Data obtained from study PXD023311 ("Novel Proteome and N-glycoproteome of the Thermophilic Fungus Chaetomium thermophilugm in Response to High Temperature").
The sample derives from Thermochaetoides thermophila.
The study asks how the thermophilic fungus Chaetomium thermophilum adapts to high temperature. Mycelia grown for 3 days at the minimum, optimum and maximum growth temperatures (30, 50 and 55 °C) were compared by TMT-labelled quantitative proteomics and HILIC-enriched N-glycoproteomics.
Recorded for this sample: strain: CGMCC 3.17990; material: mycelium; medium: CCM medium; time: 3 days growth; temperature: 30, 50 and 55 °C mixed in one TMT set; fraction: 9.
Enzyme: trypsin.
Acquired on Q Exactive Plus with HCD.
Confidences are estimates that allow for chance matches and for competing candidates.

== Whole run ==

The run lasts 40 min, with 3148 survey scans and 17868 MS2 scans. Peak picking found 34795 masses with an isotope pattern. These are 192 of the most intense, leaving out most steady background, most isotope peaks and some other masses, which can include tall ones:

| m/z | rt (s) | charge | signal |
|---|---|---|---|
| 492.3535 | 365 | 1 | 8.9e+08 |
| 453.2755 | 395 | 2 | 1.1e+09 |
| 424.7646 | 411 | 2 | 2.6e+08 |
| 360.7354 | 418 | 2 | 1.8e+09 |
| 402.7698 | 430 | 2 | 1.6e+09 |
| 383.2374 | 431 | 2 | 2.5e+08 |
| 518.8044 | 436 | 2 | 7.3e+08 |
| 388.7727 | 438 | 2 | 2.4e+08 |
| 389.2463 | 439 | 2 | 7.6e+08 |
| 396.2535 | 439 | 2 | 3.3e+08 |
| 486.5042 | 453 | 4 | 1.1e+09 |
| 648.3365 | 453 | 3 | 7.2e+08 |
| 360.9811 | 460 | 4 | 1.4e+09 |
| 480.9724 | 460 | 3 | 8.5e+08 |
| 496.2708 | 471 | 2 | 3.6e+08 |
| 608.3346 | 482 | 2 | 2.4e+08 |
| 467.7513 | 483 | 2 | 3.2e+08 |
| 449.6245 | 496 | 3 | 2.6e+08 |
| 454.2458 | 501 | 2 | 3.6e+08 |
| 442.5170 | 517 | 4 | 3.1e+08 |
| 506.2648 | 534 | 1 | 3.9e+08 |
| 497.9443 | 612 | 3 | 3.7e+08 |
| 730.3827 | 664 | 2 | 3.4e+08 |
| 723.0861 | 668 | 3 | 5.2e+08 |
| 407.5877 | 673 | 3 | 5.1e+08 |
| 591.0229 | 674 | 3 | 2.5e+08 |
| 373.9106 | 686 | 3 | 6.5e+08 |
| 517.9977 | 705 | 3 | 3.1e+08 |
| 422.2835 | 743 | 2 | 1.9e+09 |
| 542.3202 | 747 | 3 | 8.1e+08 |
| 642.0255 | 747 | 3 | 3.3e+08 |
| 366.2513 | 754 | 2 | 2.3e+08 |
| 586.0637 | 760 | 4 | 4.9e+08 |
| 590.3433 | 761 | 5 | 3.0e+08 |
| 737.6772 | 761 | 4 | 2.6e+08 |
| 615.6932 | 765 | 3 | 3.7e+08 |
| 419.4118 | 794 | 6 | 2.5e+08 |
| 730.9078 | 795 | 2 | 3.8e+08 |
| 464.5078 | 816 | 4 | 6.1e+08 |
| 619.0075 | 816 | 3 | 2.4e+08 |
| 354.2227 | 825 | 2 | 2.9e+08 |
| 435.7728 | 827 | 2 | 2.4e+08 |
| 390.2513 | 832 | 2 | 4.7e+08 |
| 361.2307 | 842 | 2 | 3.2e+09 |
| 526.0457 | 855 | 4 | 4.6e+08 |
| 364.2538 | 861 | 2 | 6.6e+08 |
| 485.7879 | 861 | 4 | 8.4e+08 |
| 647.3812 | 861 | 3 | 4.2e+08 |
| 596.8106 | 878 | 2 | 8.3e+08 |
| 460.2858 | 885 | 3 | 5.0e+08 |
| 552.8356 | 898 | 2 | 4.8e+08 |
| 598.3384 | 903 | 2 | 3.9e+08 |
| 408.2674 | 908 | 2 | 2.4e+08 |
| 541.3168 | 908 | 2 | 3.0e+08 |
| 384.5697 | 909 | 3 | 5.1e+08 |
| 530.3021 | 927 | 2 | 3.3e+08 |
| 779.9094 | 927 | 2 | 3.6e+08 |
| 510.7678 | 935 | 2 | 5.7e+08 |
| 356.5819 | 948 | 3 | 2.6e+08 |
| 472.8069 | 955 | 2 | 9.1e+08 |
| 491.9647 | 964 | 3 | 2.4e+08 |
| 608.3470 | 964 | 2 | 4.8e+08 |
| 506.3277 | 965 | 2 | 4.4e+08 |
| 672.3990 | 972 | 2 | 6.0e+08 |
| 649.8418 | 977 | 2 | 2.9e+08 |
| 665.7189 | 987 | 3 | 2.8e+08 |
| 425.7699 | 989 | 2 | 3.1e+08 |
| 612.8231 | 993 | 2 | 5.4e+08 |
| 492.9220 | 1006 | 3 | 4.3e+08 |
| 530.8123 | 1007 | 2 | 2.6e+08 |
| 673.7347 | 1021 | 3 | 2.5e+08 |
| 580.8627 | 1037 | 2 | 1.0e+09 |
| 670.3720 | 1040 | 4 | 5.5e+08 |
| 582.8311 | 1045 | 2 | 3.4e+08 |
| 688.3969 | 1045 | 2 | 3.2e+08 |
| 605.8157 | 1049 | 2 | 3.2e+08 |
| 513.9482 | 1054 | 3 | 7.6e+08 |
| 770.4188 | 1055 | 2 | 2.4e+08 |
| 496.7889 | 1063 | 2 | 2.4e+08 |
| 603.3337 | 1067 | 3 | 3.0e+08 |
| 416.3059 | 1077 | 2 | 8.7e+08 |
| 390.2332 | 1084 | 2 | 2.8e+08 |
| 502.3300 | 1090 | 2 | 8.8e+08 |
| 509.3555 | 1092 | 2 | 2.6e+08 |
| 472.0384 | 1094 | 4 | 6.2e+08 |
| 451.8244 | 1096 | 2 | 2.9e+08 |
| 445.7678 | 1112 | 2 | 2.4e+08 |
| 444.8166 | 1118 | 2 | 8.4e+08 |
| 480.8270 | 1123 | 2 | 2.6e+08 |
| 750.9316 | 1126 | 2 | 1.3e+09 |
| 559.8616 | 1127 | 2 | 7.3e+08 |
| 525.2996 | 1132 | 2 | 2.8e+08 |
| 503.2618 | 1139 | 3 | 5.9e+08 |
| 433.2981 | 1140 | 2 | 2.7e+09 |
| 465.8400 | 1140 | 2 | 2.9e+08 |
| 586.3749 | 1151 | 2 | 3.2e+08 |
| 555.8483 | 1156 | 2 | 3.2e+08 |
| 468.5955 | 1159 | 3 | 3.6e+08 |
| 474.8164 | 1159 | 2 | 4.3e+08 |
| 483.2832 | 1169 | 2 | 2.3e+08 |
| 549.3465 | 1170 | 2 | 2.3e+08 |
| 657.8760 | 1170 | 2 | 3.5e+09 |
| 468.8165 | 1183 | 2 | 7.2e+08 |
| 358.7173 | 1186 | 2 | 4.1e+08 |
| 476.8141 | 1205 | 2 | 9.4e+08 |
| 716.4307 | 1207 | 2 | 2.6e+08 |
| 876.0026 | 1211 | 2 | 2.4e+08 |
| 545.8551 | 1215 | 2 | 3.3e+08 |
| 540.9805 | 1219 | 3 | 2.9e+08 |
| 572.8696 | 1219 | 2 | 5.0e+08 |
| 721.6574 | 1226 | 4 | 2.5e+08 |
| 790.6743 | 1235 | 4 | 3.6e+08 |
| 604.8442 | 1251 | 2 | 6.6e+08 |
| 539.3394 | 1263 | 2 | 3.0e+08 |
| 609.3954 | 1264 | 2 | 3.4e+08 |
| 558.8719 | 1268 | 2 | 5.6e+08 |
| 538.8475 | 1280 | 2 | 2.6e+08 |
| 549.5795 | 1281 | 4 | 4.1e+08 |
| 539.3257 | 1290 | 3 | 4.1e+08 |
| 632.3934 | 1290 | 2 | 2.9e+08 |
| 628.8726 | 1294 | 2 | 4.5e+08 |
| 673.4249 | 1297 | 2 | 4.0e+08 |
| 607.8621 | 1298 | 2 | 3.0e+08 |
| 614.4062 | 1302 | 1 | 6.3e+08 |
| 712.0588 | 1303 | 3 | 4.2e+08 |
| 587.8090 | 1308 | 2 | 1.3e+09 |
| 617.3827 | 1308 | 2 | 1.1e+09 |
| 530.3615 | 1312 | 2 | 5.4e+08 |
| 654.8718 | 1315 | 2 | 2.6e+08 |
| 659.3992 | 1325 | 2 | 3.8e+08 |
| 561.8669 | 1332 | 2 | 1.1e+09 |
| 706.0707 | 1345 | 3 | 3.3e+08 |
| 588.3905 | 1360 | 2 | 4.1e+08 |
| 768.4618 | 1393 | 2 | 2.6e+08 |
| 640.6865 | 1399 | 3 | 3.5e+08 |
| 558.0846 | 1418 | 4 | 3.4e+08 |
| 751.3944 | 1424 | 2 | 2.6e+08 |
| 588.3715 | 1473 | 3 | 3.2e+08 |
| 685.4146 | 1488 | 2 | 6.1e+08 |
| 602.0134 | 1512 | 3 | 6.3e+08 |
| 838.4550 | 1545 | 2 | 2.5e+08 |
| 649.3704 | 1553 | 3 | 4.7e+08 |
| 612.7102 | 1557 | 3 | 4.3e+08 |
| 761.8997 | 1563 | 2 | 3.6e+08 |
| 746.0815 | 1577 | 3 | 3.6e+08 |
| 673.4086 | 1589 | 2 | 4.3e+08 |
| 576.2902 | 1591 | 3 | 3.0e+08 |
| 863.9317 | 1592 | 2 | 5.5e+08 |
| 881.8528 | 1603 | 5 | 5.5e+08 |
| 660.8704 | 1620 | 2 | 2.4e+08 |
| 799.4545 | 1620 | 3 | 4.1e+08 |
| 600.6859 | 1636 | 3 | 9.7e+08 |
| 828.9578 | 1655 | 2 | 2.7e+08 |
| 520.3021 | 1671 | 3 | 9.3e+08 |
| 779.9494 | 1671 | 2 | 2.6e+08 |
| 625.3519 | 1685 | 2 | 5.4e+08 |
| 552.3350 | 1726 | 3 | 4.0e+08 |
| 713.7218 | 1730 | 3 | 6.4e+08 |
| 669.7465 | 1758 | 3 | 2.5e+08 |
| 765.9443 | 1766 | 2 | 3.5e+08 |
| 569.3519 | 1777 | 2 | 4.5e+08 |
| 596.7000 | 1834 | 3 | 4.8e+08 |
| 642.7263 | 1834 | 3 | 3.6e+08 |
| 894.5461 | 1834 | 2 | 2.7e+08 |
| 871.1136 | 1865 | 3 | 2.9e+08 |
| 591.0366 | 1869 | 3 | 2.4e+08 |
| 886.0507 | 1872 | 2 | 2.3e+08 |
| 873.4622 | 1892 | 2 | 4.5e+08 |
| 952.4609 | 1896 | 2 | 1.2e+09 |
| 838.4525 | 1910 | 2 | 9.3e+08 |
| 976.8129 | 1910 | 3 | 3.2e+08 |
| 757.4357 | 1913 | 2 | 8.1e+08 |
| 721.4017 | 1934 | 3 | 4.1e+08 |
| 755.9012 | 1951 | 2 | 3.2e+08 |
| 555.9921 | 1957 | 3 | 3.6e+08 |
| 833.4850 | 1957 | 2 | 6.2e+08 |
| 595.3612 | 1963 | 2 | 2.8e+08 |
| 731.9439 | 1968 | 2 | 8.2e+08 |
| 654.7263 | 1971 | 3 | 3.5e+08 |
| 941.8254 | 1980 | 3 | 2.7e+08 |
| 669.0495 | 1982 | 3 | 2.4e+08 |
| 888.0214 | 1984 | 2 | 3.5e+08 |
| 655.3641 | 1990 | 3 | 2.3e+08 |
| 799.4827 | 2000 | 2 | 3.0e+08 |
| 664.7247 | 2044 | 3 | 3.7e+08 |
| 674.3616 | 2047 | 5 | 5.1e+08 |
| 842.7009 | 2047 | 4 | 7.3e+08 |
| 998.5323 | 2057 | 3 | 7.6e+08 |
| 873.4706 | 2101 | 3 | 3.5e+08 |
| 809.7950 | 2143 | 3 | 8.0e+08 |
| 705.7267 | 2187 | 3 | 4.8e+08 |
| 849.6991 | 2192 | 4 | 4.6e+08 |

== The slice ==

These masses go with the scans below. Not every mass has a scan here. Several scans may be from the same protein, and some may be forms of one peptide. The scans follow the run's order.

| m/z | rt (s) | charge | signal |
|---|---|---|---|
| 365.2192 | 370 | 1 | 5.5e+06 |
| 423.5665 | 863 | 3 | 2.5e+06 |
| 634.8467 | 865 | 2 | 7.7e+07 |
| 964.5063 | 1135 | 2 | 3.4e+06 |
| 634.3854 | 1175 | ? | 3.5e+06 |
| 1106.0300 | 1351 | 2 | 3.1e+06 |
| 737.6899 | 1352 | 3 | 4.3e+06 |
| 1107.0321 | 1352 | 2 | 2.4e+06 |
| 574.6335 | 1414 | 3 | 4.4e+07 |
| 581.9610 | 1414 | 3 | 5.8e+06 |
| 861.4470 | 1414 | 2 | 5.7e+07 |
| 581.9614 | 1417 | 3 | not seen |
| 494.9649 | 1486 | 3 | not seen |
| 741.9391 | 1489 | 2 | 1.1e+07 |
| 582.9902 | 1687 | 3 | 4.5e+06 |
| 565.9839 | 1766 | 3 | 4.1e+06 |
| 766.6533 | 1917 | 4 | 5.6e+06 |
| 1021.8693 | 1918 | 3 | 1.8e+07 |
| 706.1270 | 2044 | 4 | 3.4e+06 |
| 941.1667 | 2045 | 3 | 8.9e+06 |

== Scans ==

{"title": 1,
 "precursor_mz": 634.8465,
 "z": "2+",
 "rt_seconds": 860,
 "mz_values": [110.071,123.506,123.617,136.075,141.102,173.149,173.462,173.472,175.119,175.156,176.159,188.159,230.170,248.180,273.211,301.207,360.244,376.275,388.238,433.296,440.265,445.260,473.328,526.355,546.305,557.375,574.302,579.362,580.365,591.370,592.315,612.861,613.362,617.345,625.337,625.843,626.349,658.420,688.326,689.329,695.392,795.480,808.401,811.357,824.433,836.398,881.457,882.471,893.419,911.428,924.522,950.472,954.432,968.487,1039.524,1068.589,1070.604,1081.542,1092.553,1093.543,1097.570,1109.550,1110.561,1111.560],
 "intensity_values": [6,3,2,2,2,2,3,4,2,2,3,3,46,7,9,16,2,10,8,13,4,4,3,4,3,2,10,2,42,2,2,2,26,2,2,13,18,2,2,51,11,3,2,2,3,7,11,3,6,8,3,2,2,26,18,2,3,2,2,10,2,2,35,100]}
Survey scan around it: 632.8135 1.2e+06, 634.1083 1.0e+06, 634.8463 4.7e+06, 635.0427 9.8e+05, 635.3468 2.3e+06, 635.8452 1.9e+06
Explained peaks:
y1+ +K[+229.1629]	376.275
y2+ +G	433.296
y3+ +F	580.365
y4+ +D	695.392
y5+ +E	824.433
y6+ +G	881.457
y7+ +S	968.487
b1+ +[+229.1629]-A	301.207
b2+ +S	388.238
b3+ +G	445.260
b4+ +E	574.302
b5+ +D	689.329
b6+ +F	836.398
b7+ +G	893.419
y7-H2O+	950.472
a1+	273.211
a2+	360.244
a4+	546.305
a6+	808.401
precursor-H2O++	625.843
whole tag	230.170
precursor-H2O++ isotope	626.349
Call: [+229.1629]-ASGEDFGK[+229.1629] (prob. 0.99)

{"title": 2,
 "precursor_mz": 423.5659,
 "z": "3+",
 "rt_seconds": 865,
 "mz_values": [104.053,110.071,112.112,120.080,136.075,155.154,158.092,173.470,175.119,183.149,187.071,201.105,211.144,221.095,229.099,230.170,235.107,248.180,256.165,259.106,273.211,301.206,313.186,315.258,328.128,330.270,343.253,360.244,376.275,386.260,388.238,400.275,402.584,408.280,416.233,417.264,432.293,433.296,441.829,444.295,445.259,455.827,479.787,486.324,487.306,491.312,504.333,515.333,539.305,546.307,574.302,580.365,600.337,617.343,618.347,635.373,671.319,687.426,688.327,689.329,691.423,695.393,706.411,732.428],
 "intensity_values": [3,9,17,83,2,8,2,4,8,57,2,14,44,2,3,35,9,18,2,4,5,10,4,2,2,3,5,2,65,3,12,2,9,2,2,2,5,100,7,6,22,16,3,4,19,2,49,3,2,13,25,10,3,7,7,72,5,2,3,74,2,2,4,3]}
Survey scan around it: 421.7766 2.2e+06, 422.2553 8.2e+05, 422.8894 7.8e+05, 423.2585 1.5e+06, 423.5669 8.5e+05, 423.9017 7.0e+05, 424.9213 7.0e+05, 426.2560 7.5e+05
The same neutral mass as scan 1, at another charge and at about the same time. The peaks in common include scan 1's b2+, b3+, b4+, b5+, y1+, y2+, y3+ and y4+.
Explained peaks:
y1+ +K[+229.1629]	376.275
y2+ +G	433.296
y3+ +F	580.365
y4+ +D	695.393
b1+ +[+229.1629]-A	301.206
b2+ +S	388.238
b3+ +G	445.259
b4+ +E	574.302
b5+ +D	689.329
b5-H2O+	671.319
a1+	273.211
a2+	360.244
a3+	417.264
a4+	546.307
internal-GE	187.071
immonium F	120.080
whole tag	230.170
Call: [+229.1629]-ASGEDFGK[+229.1629] (prob. 0.99)

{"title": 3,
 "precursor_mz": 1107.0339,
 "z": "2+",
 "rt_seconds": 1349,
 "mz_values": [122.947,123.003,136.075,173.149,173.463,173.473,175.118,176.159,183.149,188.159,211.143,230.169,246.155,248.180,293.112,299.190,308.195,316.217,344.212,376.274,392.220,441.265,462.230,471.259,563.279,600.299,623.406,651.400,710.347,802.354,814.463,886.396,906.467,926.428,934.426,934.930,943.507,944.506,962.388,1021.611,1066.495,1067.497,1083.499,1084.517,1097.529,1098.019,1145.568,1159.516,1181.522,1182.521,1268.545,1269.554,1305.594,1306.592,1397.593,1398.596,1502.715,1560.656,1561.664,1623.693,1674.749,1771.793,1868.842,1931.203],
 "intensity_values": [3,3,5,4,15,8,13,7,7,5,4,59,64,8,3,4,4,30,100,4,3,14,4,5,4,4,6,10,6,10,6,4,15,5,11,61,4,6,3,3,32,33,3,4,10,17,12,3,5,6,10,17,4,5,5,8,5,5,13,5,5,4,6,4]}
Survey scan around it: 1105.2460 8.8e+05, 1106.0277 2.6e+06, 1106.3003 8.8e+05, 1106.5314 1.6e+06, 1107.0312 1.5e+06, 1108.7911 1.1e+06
Explained peaks:
y1+ +R	175.118
y2+ +A	246.155
y4+ +TD	462.230
y5+ +T	563.279
y6+ +F	710.347
y8+ +PV	906.467
y9+ +C[+57.0215]	1066.495
y10+ +D	1181.522
y11+ +S	1268.545
y12+ +E	1397.593
y13+ +Y	1560.656
y16++ +PPI	934.426
b1+ +[+229.1629]-N	344.212
b2+ +P	441.265
b4+ +PI	651.400
b5+ +Y	814.463
b6+ +E	943.507
b8+ +SD	1145.568
b9+ +C[+57.0215]	1305.594
a1+	316.217
a4+	623.406
internal-PI-CO	183.149
internal-PI	211.143
internal-YE	293.112
internal-PPI	308.195
internal-PPIY	471.259
internal-PPIYE	600.299
immonium Y	136.075
whole tag	230.169
y16++ isotope	934.930
b6+ isotope	944.506
y9+ isotope	1067.497
y10+ isotope	1182.521
y11+ isotope	1269.554
b9+ isotope	1306.592
y12+ isotope	1398.596
y13+ isotope	1561.664
Call: [+229.1629]-NPPIYESDC[+57.0215]PVFTTDAR via the M+2 peak (prob. 0.99)

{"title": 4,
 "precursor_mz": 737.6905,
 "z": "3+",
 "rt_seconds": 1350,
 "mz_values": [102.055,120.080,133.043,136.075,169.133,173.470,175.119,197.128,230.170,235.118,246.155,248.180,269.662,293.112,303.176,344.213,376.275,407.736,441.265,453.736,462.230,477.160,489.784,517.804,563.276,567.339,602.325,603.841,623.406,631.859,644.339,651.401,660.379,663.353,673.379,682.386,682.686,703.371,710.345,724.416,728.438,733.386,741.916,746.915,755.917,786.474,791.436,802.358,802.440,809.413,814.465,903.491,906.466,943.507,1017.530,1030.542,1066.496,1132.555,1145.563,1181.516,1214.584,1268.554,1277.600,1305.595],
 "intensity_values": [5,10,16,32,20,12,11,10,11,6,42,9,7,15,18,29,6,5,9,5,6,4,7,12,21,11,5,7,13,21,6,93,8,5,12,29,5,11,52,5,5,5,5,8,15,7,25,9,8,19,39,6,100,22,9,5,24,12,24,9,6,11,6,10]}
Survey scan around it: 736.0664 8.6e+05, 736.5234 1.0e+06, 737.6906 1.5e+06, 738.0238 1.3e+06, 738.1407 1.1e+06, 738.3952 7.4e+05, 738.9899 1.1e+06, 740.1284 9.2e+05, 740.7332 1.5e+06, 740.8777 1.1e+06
Explained peaks:
y1+ +R	175.119
y2+ +A	246.155
y4+ +TD	462.230
y5+ +T	563.276
y6+ +F	710.345
y7+ +V	809.413
y8+ +P	906.466
y8++	453.736
y9+ +C[+57.0215]	1066.496
y10+ +D	1181.516
y11+ +S	1268.554
b1+ +[+229.1629]-N	344.213
b2+ +P	441.265
b4+ +PI	651.401
b5+ +Y	814.465
b6+ +E	943.507
b7+ +S	1030.542
b8+ +D	1145.563
b9+ +C[+57.0215]	1305.595
a4+	623.406
a5+	786.474
a9+	1277.600
internal-PV-CO	169.133
internal-PV	197.128
internal-YE	293.112
immonium E	102.055
immonium F	120.080
immonium C(cam)	133.043
immonium Y	136.075
whole tag	230.170
Call: [+229.1629]-NPPIYESDC[+57.0215]PVFTTDAR (prob. 0.99)

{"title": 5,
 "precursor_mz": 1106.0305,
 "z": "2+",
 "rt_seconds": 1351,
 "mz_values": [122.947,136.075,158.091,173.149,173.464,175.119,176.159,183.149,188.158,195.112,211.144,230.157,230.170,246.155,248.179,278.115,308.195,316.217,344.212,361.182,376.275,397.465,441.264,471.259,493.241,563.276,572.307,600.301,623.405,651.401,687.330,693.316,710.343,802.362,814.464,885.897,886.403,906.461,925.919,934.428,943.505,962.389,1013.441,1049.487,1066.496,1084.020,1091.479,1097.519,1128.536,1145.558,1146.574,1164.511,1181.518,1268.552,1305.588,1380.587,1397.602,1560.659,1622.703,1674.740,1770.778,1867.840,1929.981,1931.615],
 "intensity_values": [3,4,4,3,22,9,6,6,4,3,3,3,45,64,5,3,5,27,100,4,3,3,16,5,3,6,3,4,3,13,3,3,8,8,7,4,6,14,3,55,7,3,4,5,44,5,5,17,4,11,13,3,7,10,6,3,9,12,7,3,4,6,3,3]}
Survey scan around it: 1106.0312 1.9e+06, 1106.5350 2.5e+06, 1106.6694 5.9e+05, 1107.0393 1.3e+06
The same neutral mass as scan 4, at another charge and at about the same time. The peaks in common include that scan's y1+, y2+, y5+, y6+, y8+, y9+, y10+ and y11+.
Explained peaks:
y1+ +R	175.119
y2+ +A	246.155
y3+ +D	361.182
y5+ +TT	563.276
y6+ +F	710.343
y8+ +PV	906.461
y9+ +C[+57.0215]	1066.496
y10+ +D	1181.518
y11+ +S	1268.552
y12+ +E	1397.602
y13+ +Y	1560.659
y15+ +PI	1770.778
y15++	885.897
y16+ +P	1867.840
y16++	934.428
b1+ +[+229.1629]-N	344.212
b2+ +P	441.264
b4+ +PI	651.401
b5+ +Y	814.464
b6+ +E	943.505
b8+ +SD	1145.558
b9+ +C[+57.0215]	1305.588
y1-NH3+	158.091
y6-NH3+	693.316
y16-NH3++	925.919
b8-NH3+	1128.536
a1+	316.217
a4+	623.405
precursor-NH3++	1097.519
internal-PI-CO	183.149
internal-PP	195.112
internal-PI	211.144
internal-PPI	308.195
internal-PPIY	471.259
internal-PPIYE	600.301
internal-PPIYES	687.330
immonium Y	136.075
whole tag	230.170
y15++ isotope	886.403
Call: [+229.1629]-NPPIYESDC[+57.0215]PVFTTDAR (prob. 0.99)

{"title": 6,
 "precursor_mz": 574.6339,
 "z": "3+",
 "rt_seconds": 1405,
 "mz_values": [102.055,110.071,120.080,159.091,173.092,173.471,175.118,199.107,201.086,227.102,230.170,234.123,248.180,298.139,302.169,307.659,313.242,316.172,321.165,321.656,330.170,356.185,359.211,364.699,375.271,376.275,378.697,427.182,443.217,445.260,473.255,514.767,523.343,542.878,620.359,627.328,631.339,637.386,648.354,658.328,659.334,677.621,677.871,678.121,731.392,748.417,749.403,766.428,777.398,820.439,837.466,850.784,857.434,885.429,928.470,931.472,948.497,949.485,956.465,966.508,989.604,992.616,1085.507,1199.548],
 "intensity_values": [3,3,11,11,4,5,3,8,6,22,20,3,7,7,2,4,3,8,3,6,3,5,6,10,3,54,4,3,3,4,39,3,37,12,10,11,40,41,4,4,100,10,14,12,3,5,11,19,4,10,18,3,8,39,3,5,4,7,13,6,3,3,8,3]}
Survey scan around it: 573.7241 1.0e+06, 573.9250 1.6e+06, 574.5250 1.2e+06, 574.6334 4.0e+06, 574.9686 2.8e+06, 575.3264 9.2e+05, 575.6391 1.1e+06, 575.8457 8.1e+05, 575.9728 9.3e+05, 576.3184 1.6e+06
Explained peaks:
y1+ +K[+229.1629]	376.275
y2+ +F	523.343
y3+ +N	637.386
y4+ +E	766.428
y5+ +A	837.466
y6+ +E	966.508
b1+ +[+229.1629]-E	359.211
b2+ +N	473.255
b3+ +W	659.334
b5+ +PE	885.429
b6+ +A	956.465
b7+ +E	1085.507
b8+ +N	1199.548
y3-NH3+	620.359
y4-H2O+	748.417
y4-NH3+	749.403
y5-NH3+	820.439
y6-H2O+	948.497
y6-NH3+	949.485
a2+	445.260
a3+	631.339
a5+	857.434
a6+	928.470
internal-EA-CO	173.092
internal-PE-CO	199.107
internal-EA	201.086
internal-PE	227.102
internal-PEA	298.139
internal-PEAE	427.182
immonium E	102.055
immonium F	120.080
immonium W	159.091
whole tag	230.170
Call: [+229.1629]-ENWPEAENFK[+229.1629] (prob. 0.99)

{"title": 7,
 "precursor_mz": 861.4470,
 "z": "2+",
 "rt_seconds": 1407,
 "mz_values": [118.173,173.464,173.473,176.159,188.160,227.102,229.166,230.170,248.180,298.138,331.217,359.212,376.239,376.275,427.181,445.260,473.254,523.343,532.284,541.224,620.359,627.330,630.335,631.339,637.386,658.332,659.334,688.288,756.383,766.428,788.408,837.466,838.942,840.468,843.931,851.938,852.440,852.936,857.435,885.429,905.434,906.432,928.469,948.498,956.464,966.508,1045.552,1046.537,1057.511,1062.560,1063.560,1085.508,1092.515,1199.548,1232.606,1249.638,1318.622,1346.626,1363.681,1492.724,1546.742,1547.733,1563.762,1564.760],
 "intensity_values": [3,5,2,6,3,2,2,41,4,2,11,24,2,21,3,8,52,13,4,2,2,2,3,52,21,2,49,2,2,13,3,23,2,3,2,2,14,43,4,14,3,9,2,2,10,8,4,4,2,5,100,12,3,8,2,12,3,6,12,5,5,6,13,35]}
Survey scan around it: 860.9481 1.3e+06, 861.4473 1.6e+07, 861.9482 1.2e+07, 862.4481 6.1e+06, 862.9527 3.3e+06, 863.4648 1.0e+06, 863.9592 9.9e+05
Same neutral mass as scan 6, at another charge and at about the same time. Recurring here: scan 6's b7+, b8+, y1+, y2+, y3+, y4+, y5+ and y6+.
Explained peaks:
y1+ +K[+229.1629]	376.275
y2+ +F	523.343
y3+ +N	637.386
y4+ +E	766.428
y5+ +A	837.466
y6+ +E	966.508
y7+ +P	1063.560
y7++	532.284
y8+ +W	1249.638
y9+ +N	1363.681
b1+ +[+229.1629]-E	359.212
b2+ +N	473.254
b3+ +W	659.334
b4+ +P	756.383
b5+ +E	885.429
b6+ +A	956.464
b7+ +E	1085.508
b8+ +N	1199.548
b9+ +F	1346.626
y3-NH3+	620.359
y6-H2O+	948.498
y7-H2O+	1045.552
y7-NH3+	1046.537
y8-NH3+	1232.606
a1+	331.217
a2+	445.260
a3+	631.339
a5+	857.435
a6+	928.469
a7+	1057.511
a9+	1318.622
precursor-H2O++	852.440
precursor-NH3++	852.936
internal-PE	227.102
internal-PEA	298.138
internal-PEAE	427.181
internal-PEAEN	541.224
internal-PEAENF	688.288
whole tag	230.170
Call: [+229.1629]-ENWPEAENFK[+229.1629] (prob. 0.99)

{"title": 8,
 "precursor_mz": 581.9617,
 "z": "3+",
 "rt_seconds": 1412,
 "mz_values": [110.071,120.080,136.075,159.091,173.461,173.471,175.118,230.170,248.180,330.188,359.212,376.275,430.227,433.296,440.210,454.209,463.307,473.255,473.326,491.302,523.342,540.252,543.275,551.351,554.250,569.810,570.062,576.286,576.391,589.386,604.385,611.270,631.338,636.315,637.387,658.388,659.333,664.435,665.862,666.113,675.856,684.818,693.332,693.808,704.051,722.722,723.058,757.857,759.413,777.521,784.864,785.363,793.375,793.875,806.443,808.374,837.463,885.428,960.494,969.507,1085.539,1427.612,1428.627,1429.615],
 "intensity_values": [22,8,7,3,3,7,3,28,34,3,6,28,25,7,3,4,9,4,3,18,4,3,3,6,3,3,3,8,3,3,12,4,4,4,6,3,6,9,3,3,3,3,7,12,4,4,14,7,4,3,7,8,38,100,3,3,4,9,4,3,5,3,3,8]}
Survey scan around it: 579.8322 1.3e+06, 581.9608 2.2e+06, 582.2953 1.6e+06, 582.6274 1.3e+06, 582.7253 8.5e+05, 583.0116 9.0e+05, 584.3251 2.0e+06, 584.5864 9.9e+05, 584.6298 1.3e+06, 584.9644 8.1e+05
Compared with scan 6, this peptide measures about 21.98 Da heavier. The peaks in common include scan 6's b1+, b2+, b3+, b5+, y1+, y2+ and y3+.
Explained peaks:
y1+ +K[+229.1629]	376.275
y2+ +F	523.342
y3+ +N	637.387
y5++ +AE[+21.9819]	430.227
y7+ +PE	1085.539
y7++	543.275
y8++ +W	636.315
y9++ +N	693.332
b1+ +[+229.1629]-E	359.212
b2+ +N	473.255
b3+ +W	659.333
b5+ +PE	885.428
y9-NH3++	684.818
a3+	631.338
precursor-NH3+++	576.286
immonium F	120.080
immonium W	159.091
whole tag	230.170
Call: [+229.1629]-ENWPEAENFK[+229.1629] + a sodium ion in place of a proton (+21.982 Da) (site open) (prob. 0.90)

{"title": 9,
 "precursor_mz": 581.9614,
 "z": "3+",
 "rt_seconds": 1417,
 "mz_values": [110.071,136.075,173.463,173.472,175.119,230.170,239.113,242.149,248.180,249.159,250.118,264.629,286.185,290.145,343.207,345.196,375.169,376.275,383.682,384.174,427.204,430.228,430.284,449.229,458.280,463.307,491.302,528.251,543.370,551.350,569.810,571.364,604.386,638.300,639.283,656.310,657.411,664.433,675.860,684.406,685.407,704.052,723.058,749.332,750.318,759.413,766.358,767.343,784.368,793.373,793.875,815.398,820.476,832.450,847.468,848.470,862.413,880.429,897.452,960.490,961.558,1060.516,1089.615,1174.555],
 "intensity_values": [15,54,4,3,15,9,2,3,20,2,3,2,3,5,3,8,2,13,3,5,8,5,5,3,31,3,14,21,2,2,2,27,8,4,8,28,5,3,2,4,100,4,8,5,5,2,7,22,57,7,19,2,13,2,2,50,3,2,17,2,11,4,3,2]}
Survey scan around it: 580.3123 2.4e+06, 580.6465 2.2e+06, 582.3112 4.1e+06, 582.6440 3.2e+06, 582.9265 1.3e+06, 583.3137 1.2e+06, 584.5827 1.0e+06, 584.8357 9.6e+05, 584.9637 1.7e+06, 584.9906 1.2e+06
Explained peaks: none
Call: unknown

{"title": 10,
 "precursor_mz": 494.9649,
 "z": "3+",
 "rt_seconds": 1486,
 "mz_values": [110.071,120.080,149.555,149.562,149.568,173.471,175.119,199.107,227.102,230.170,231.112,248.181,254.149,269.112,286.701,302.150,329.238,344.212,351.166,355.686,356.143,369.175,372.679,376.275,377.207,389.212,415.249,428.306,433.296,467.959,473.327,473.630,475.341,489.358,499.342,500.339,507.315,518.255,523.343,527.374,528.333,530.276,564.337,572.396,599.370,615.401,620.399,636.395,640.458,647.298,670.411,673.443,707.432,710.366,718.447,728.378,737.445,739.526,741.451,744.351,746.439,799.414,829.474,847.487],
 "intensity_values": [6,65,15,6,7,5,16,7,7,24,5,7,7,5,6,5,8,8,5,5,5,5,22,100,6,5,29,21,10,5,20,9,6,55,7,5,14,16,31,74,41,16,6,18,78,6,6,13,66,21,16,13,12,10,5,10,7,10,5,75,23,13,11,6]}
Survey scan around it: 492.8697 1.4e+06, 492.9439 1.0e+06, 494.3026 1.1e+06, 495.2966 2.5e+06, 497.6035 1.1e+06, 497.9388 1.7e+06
Explained peaks:
y1+ +R	175.119
y3+ +VD	389.212
y4+ +E	518.255
y5+ +E	647.298
y6+ +P	744.351
y6++	372.679
b1+ +[+229.1629]-V	329.238
b2+ +V	428.306
b3+ +V	527.374
b4+ +I	640.458
b5+ +V	739.526
internal-PEE	356.143
whole tag	230.170
Call: [+229.1629]-VVVIVPEEVDR (prob. 0.90)

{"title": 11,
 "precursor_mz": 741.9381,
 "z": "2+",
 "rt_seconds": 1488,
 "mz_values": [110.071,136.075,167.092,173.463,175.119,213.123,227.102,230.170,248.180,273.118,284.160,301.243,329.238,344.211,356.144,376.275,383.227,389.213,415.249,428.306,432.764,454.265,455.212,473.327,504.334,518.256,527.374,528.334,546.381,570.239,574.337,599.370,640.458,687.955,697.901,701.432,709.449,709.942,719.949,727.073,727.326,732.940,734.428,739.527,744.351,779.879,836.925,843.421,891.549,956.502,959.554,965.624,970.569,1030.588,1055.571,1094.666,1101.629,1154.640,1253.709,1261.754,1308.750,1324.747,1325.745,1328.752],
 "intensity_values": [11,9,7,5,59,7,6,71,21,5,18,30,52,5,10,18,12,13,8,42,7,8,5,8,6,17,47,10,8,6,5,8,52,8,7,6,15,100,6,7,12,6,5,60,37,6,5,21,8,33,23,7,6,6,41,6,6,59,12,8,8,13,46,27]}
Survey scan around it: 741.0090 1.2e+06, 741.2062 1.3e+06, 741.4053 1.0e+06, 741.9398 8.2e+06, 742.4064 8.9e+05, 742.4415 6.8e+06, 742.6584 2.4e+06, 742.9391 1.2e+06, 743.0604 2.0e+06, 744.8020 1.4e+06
The same neutral mass as scan 10, in a different charge state and at about the same time. The peaks in common include that scan's b2+, b3+, b4+, b5+, y1+, y3+, y4+ and y6+.
Explained peaks:
y1+ +R	175.119
y3+ +VD	389.213
y4+ +E	518.256
y6+ +PE	744.351
y7+ +V	843.421
y8+ +I	956.502
y9+ +V	1055.571
y10+ +V	1154.640
b1+ +[+229.1629]-V	329.238
b2+ +V	428.306
b3+ +V	527.374
b4+ +I	640.458
b5+ +V	739.527
b7+ +PE	965.624
b8+ +E	1094.666
b10+ +VD	1308.750
y2-NH3+	273.118
y6-NH3+	727.326
a1+	301.243
precursor-H2O++	732.940
internal-PE	227.102
internal-PEE	356.144
internal-VPEE	455.212
internal-PEEVD	570.239
whole tag	230.170
Call: [+229.1629]-VVVIVPEEVDR (prob. 0.99)

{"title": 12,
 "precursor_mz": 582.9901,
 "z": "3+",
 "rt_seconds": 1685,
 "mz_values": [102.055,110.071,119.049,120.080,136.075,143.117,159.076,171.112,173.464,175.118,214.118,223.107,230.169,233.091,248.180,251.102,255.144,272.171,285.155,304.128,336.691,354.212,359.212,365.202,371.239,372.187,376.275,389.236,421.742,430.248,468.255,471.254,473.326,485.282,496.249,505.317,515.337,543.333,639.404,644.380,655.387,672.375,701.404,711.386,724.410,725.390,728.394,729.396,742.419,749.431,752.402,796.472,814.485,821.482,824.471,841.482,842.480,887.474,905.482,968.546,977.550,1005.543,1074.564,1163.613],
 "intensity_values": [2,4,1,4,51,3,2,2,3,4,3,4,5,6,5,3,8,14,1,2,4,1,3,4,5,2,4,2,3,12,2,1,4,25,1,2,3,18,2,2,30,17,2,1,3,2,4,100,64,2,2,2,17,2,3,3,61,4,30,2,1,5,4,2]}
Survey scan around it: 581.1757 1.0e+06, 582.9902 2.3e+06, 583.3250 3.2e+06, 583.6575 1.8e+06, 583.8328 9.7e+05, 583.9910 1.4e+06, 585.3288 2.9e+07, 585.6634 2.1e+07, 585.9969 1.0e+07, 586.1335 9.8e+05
Explained peaks:
y1+ +R	175.118
y2+ +P	272.171
y3+ +V	371.239
y4+ +N	485.282
y6+ +AV	655.387
y7+ +S	742.419
y8+ +Y	905.482
b1+ +[+229.1629]-E	359.212
b2+ +A	430.248
b3+ +L	543.333
b4+ +E	672.375
b5+ +G	729.396
b6+ +L	842.480
b7+ +Y	1005.543
b9+ +SA	1163.613
y2-NH3+	255.144
y3-NH3+	354.212
y4-NH3+	468.255
y7-H2O+	724.410
y7-NH3+	725.390
y8-H2O+	887.474
b5-H2O+	711.386
b6-H2O+	824.471
b8-H2O+	1074.564
a3+	515.337
a4+	644.380
a5+	701.404
a6+	814.485
a7+	977.550
internal-GL-CO	143.117
internal-SA	159.076
internal-GL	171.112
internal-VN	214.118
internal-YS-CO	223.107
internal-YS-H2O	233.091
internal-YS	251.102
internal-AVN	285.155
internal-SAVN	372.187
immonium E	102.055
immonium Y	136.075
whole tag	230.169
Call: [+229.1629]-EALEGLYSAVNVPR (prob. 0.99)

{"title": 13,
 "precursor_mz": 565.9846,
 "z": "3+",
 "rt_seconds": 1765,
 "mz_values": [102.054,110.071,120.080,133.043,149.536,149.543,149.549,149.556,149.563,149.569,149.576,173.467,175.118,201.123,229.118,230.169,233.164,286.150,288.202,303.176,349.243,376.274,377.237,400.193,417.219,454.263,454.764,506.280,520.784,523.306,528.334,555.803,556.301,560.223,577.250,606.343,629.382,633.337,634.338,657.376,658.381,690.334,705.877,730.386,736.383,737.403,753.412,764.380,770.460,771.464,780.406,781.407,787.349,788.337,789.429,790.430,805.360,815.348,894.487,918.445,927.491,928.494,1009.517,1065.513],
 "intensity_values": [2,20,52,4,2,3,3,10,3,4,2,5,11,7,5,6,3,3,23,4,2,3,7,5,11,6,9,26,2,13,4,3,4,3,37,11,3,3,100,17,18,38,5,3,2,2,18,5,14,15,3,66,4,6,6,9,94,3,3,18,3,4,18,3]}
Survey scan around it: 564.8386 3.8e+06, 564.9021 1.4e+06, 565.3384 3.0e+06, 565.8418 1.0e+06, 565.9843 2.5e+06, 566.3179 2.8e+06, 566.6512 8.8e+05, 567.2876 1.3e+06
Explained peaks:
y1+ +R	175.118
y2+ +L	288.202
y6+	658.381
y7+ +M	789.429
b3+ +[+229.1629]-AIN	528.334
b4+ +E	657.376
b5+ +L	770.460
b6++ +H	454.263
a4+	629.382
immonium E	102.054
immonium H	110.071
whole tag	230.169
Call: [+229.1629]-AINELHMALADLR (prob. 0.90)

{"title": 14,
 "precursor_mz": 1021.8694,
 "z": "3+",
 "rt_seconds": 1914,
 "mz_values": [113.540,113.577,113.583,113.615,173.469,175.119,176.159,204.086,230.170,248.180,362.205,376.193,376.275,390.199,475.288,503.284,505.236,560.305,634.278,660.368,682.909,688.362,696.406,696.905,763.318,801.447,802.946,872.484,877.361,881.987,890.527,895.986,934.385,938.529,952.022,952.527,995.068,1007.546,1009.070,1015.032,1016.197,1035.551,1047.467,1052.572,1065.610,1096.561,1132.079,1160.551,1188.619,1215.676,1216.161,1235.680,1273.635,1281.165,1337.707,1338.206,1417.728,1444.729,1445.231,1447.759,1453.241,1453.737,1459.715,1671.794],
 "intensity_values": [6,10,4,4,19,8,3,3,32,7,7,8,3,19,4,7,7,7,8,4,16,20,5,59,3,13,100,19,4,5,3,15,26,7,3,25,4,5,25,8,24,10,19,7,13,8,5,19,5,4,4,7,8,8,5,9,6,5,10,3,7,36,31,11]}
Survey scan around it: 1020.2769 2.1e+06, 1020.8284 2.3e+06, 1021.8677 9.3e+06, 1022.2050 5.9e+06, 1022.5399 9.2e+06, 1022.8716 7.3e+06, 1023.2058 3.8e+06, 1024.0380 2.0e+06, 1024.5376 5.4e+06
Explained peaks:
y1+ +R	175.119
y3+ +NS	376.193
y4+ +E	505.236
y5+ +E	634.278
y6+ +E	763.318
y7+ +N	877.361
y8+ +G	934.385
y9+ +L	1047.467
y10+ +L	1160.551
y11+ +L	1273.635
y12+ +W	1459.715
y14+ +PD	1671.794
y15++ +K[+229.1629]	1015.032
y16++ +Y	1096.561
y17++ +A	1132.079
y18++ +L	1188.619
y20++ +GQ	1281.165
y21++ +L	1337.707
b1+ +[+229.1629]-C[+57.0215]	390.199
b2+ +L	503.284
b3+ +G	560.305
b4+ +Q	688.362
b5+ +L	801.447
b6+ +A	872.484
b7+ +Y	1035.551
b8++ +K[+229.1629]	696.905
b10++ +PD	802.946
b11++ +W	895.986
b12++ +L	952.527
b13++ +L	1009.070
b14++ +L	1065.610
b21++	1445.231
a1+	362.205
a2+	475.288
a4+	660.368
a7+	1007.546
precursor-NH3+++	1016.197
whole tag	230.170
y21++ isotope	1338.206
Call: [+229.1629]-C[+57.0215]LGQLAYK[+229.1629]PDWLLLGNEEENSR (prob. 0.99)

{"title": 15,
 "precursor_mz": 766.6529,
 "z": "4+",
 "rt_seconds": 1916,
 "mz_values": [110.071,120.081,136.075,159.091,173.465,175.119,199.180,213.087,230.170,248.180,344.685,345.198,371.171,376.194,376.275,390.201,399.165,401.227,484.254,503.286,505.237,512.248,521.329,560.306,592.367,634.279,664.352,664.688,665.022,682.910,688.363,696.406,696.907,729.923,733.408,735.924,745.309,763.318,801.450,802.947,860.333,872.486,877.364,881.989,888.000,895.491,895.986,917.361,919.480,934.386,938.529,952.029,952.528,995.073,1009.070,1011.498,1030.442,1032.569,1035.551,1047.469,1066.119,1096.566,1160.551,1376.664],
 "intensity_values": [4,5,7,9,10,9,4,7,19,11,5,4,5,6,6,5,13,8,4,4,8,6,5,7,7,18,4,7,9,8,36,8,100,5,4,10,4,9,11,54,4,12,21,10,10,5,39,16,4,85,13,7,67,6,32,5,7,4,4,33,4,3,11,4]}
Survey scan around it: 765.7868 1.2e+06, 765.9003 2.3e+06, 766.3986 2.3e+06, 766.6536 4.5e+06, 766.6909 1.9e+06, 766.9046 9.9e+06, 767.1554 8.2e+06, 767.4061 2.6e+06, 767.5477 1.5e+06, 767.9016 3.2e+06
The same neutral mass as scan 14, in a different charge state and at about the same time. Shared peaks include scan 14's y4+, y5+, y6+, y7+, y8+, y9+, y10+ and y16++.
Explained peaks:
y1+ +R	175.119
y3+ +NS	376.194
y4+ +E	505.237
y5+ +E	634.279
y6+ +E	763.318
y7+ +N	877.364
y8+ +G	934.386
y9+ +L	1047.469
y10+ +L	1160.551
y16++	1096.566
b1+ +[+229.1629]-C[+57.0215]	390.201
b2+ +L	503.286
b3+ +G	560.306
b4+ +Q	688.363
b5+ +L	801.450
b6+ +A	872.486
b7+ +Y	1035.551
b8++ +K[+229.1629]	696.907
b10++ +PD	802.947
b11++ +W	895.986
b12++ +L	952.528
b13++ +L	1009.070
y6-H2O+	745.309
y7-NH3+	860.333
y8-NH3+	917.361
y9-NH3+	1030.442
internal-PD	213.087
internal-PDW	399.165
internal-PDWL	512.248
internal-YK[+229.1629]	521.329
internal-AYK[+229.1629]	592.367
internal-YK[+229.1629]PD	733.408
immonium Y	136.075
immonium W	159.091
whole tag	230.170
Call: [+229.1629]-C[+57.0215]LGQLAYK[+229.1629]PDWLLLGNEEENSR (prob. 0.99)

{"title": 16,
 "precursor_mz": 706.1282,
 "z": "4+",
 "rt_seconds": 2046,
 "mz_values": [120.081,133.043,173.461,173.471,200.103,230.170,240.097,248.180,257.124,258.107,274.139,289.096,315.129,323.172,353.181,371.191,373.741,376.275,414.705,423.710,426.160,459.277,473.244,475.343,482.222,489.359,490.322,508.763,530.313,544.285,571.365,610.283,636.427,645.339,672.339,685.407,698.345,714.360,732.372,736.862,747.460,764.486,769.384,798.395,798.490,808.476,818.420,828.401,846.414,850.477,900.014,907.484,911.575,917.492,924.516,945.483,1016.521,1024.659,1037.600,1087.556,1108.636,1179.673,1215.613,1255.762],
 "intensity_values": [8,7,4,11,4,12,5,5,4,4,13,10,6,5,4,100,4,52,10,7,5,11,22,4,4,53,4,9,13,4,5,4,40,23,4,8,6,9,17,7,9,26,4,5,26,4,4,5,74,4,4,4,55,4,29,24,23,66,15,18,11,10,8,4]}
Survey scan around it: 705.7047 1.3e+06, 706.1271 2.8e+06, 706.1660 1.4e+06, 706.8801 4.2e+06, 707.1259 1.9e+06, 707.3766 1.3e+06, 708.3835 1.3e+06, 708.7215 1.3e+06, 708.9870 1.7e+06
Explained peaks:
y1+ +K[+229.1629]	376.275
y2+ +L	489.359
y3+ +F	636.427
y4+ +Q	764.486
y5+ +C[+57.0215]	924.516
y6+ +L	1037.600
y7+ +A	1108.636
y8+ +A	1179.673
b3+ +[+229.1629]-SAA	459.277
b4+ +A	530.313
b5+ +D	645.339
b6+ +S	732.372
b7+ +N	846.414
b8+ +V	945.483
b9+ +A	1016.521
b10+ +A	1087.556
b11+ +Q	1215.613
y4-NH3+	747.460
y5-NH3+	907.484
b6-H2O+	714.360
b7-H2O+	828.401
a7+	818.420
a8+	917.492
internal-AQ	200.103
internal-QE-H2O	240.097
internal-QQ	257.124
internal-QE	258.107
internal-C[+57.0215]Q	289.096
internal-QEG	315.129
internal-EGLA	371.191
immonium F	120.081
immonium C(cam)	133.043
whole tag	230.170
Call: [+229.1629]-SAAADSNVAAQQEGLAALC[+57.0215]QFLK[+229.1629] (prob. 0.99)

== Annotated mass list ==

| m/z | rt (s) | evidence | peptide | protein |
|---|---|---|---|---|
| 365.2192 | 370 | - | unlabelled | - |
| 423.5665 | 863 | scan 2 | [+229.1629]-ASGEDFGK[+229.1629] | N-acetyltransferase domain-containing protein (G0S9P8) |
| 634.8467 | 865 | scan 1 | [+229.1629]-ASGEDFGK[+229.1629] | N-acetyltransferase domain-containing protein (G0S9P8) |
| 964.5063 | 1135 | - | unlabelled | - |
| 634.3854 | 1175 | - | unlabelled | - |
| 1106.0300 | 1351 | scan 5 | [+229.1629]-NPPIYESDC[+57.0215]PVFTTDAR | Pyridoxamine 5'-phosphate oxidase Alr4036 family FMN-binding domain-containing protein (G0S3P3) |
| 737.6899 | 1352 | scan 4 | [+229.1629]-NPPIYESDC[+57.0215]PVFTTDAR | Pyridoxamine 5'-phosphate oxidase Alr4036 family FMN-binding domain-containing protein (G0S3P3) |
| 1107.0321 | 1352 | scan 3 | [+229.1629]-NPPIYESDC[+57.0215]PVFTTDAR via the M+2 peak | Pyridoxamine 5'-phosphate oxidase Alr4036 family FMN-binding domain-containing protein (G0S3P3) |
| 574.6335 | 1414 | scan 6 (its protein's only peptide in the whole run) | [+229.1629]-ENWPEAENFK[+229.1629] | cyclin-dependent kinase (G0S7K2) (rests on one peptide) |
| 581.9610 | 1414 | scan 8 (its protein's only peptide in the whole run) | [+229.1629]-ENWPEAENFK[+229.1629] plus a sodium ion in place of a proton (+21.982 Da), site not determined | cyclin-dependent kinase (G0S7K2) (rests on one peptide) |
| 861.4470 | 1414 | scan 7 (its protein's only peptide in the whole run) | [+229.1629]-ENWPEAENFK[+229.1629] | cyclin-dependent kinase (G0S7K2) (rests on one peptide) |
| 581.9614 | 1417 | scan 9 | unlabelled | - |
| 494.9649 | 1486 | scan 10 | [+229.1629]-VVVIVPEEVDR | Pyridoxamine 5'-phosphate oxidase Alr4036 family FMN-binding domain-containing protein (G0S3P3) |
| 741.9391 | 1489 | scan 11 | [+229.1629]-VVVIVPEEVDR | Pyridoxamine 5'-phosphate oxidase Alr4036 family FMN-binding domain-containing protein (G0S3P3) |
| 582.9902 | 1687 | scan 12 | [+229.1629]-EALEGLYSAVNVPR | TOG domain-containing protein (G0S3A7) |
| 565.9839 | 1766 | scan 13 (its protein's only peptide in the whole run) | [+229.1629]-AINELHMALADLR | ATP-dependent RNA helicase SUV3, mitochondrial (G0S5G4) (rests on one peptide) |
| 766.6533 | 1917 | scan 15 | [+229.1629]-C[+57.0215]LGQLAYK[+229.1629]PDWLLLGNEEENSR | N-acetyltransferase domain-containing protein (G0S9P8) |
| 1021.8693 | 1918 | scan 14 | [+229.1629]-C[+57.0215]LGQLAYK[+229.1629]PDWLLLGNEEENSR | N-acetyltransferase domain-containing protein (G0S9P8) |
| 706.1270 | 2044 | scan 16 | [+229.1629]-SAAADSNVAAQQEGLAALC[+57.0215]QFLK[+229.1629] | TOG domain-containing protein (G0S3A7) |
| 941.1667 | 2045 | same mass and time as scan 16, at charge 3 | [+229.1629]-SAAADSNVAAQQEGLAALC[+57.0215]QFLK[+229.1629] | TOG domain-containing protein (G0S3A7) |

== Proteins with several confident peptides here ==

- Scans 1, 2, 14 and 15: 2 peptides of N-acetyltransferase domain-containing protein (CTHT_0046660, G0S9P8, Chaetomium thermophilum). These scans cover residues 124-145 and 199-206 of its 244 residues.
- Scans 3, 4, 5, 10 and 11: 2 peptides of Pyridoxamine 5'-phosphate oxidase Alr4036 family FMN-binding domain-containing protein (CTHT_0030110, G0S3P3, Chaetomium thermophilum). These scans cover residues 81-97 and 253-263 of its 278 residues.
- Scans 12 and 16: 2 peptides of TOG domain-containing protein (CTHT_0020330, G0S3A7, Chaetomium thermophilum). These scans cover residues 58-80 and 305-318 of its 929 residues.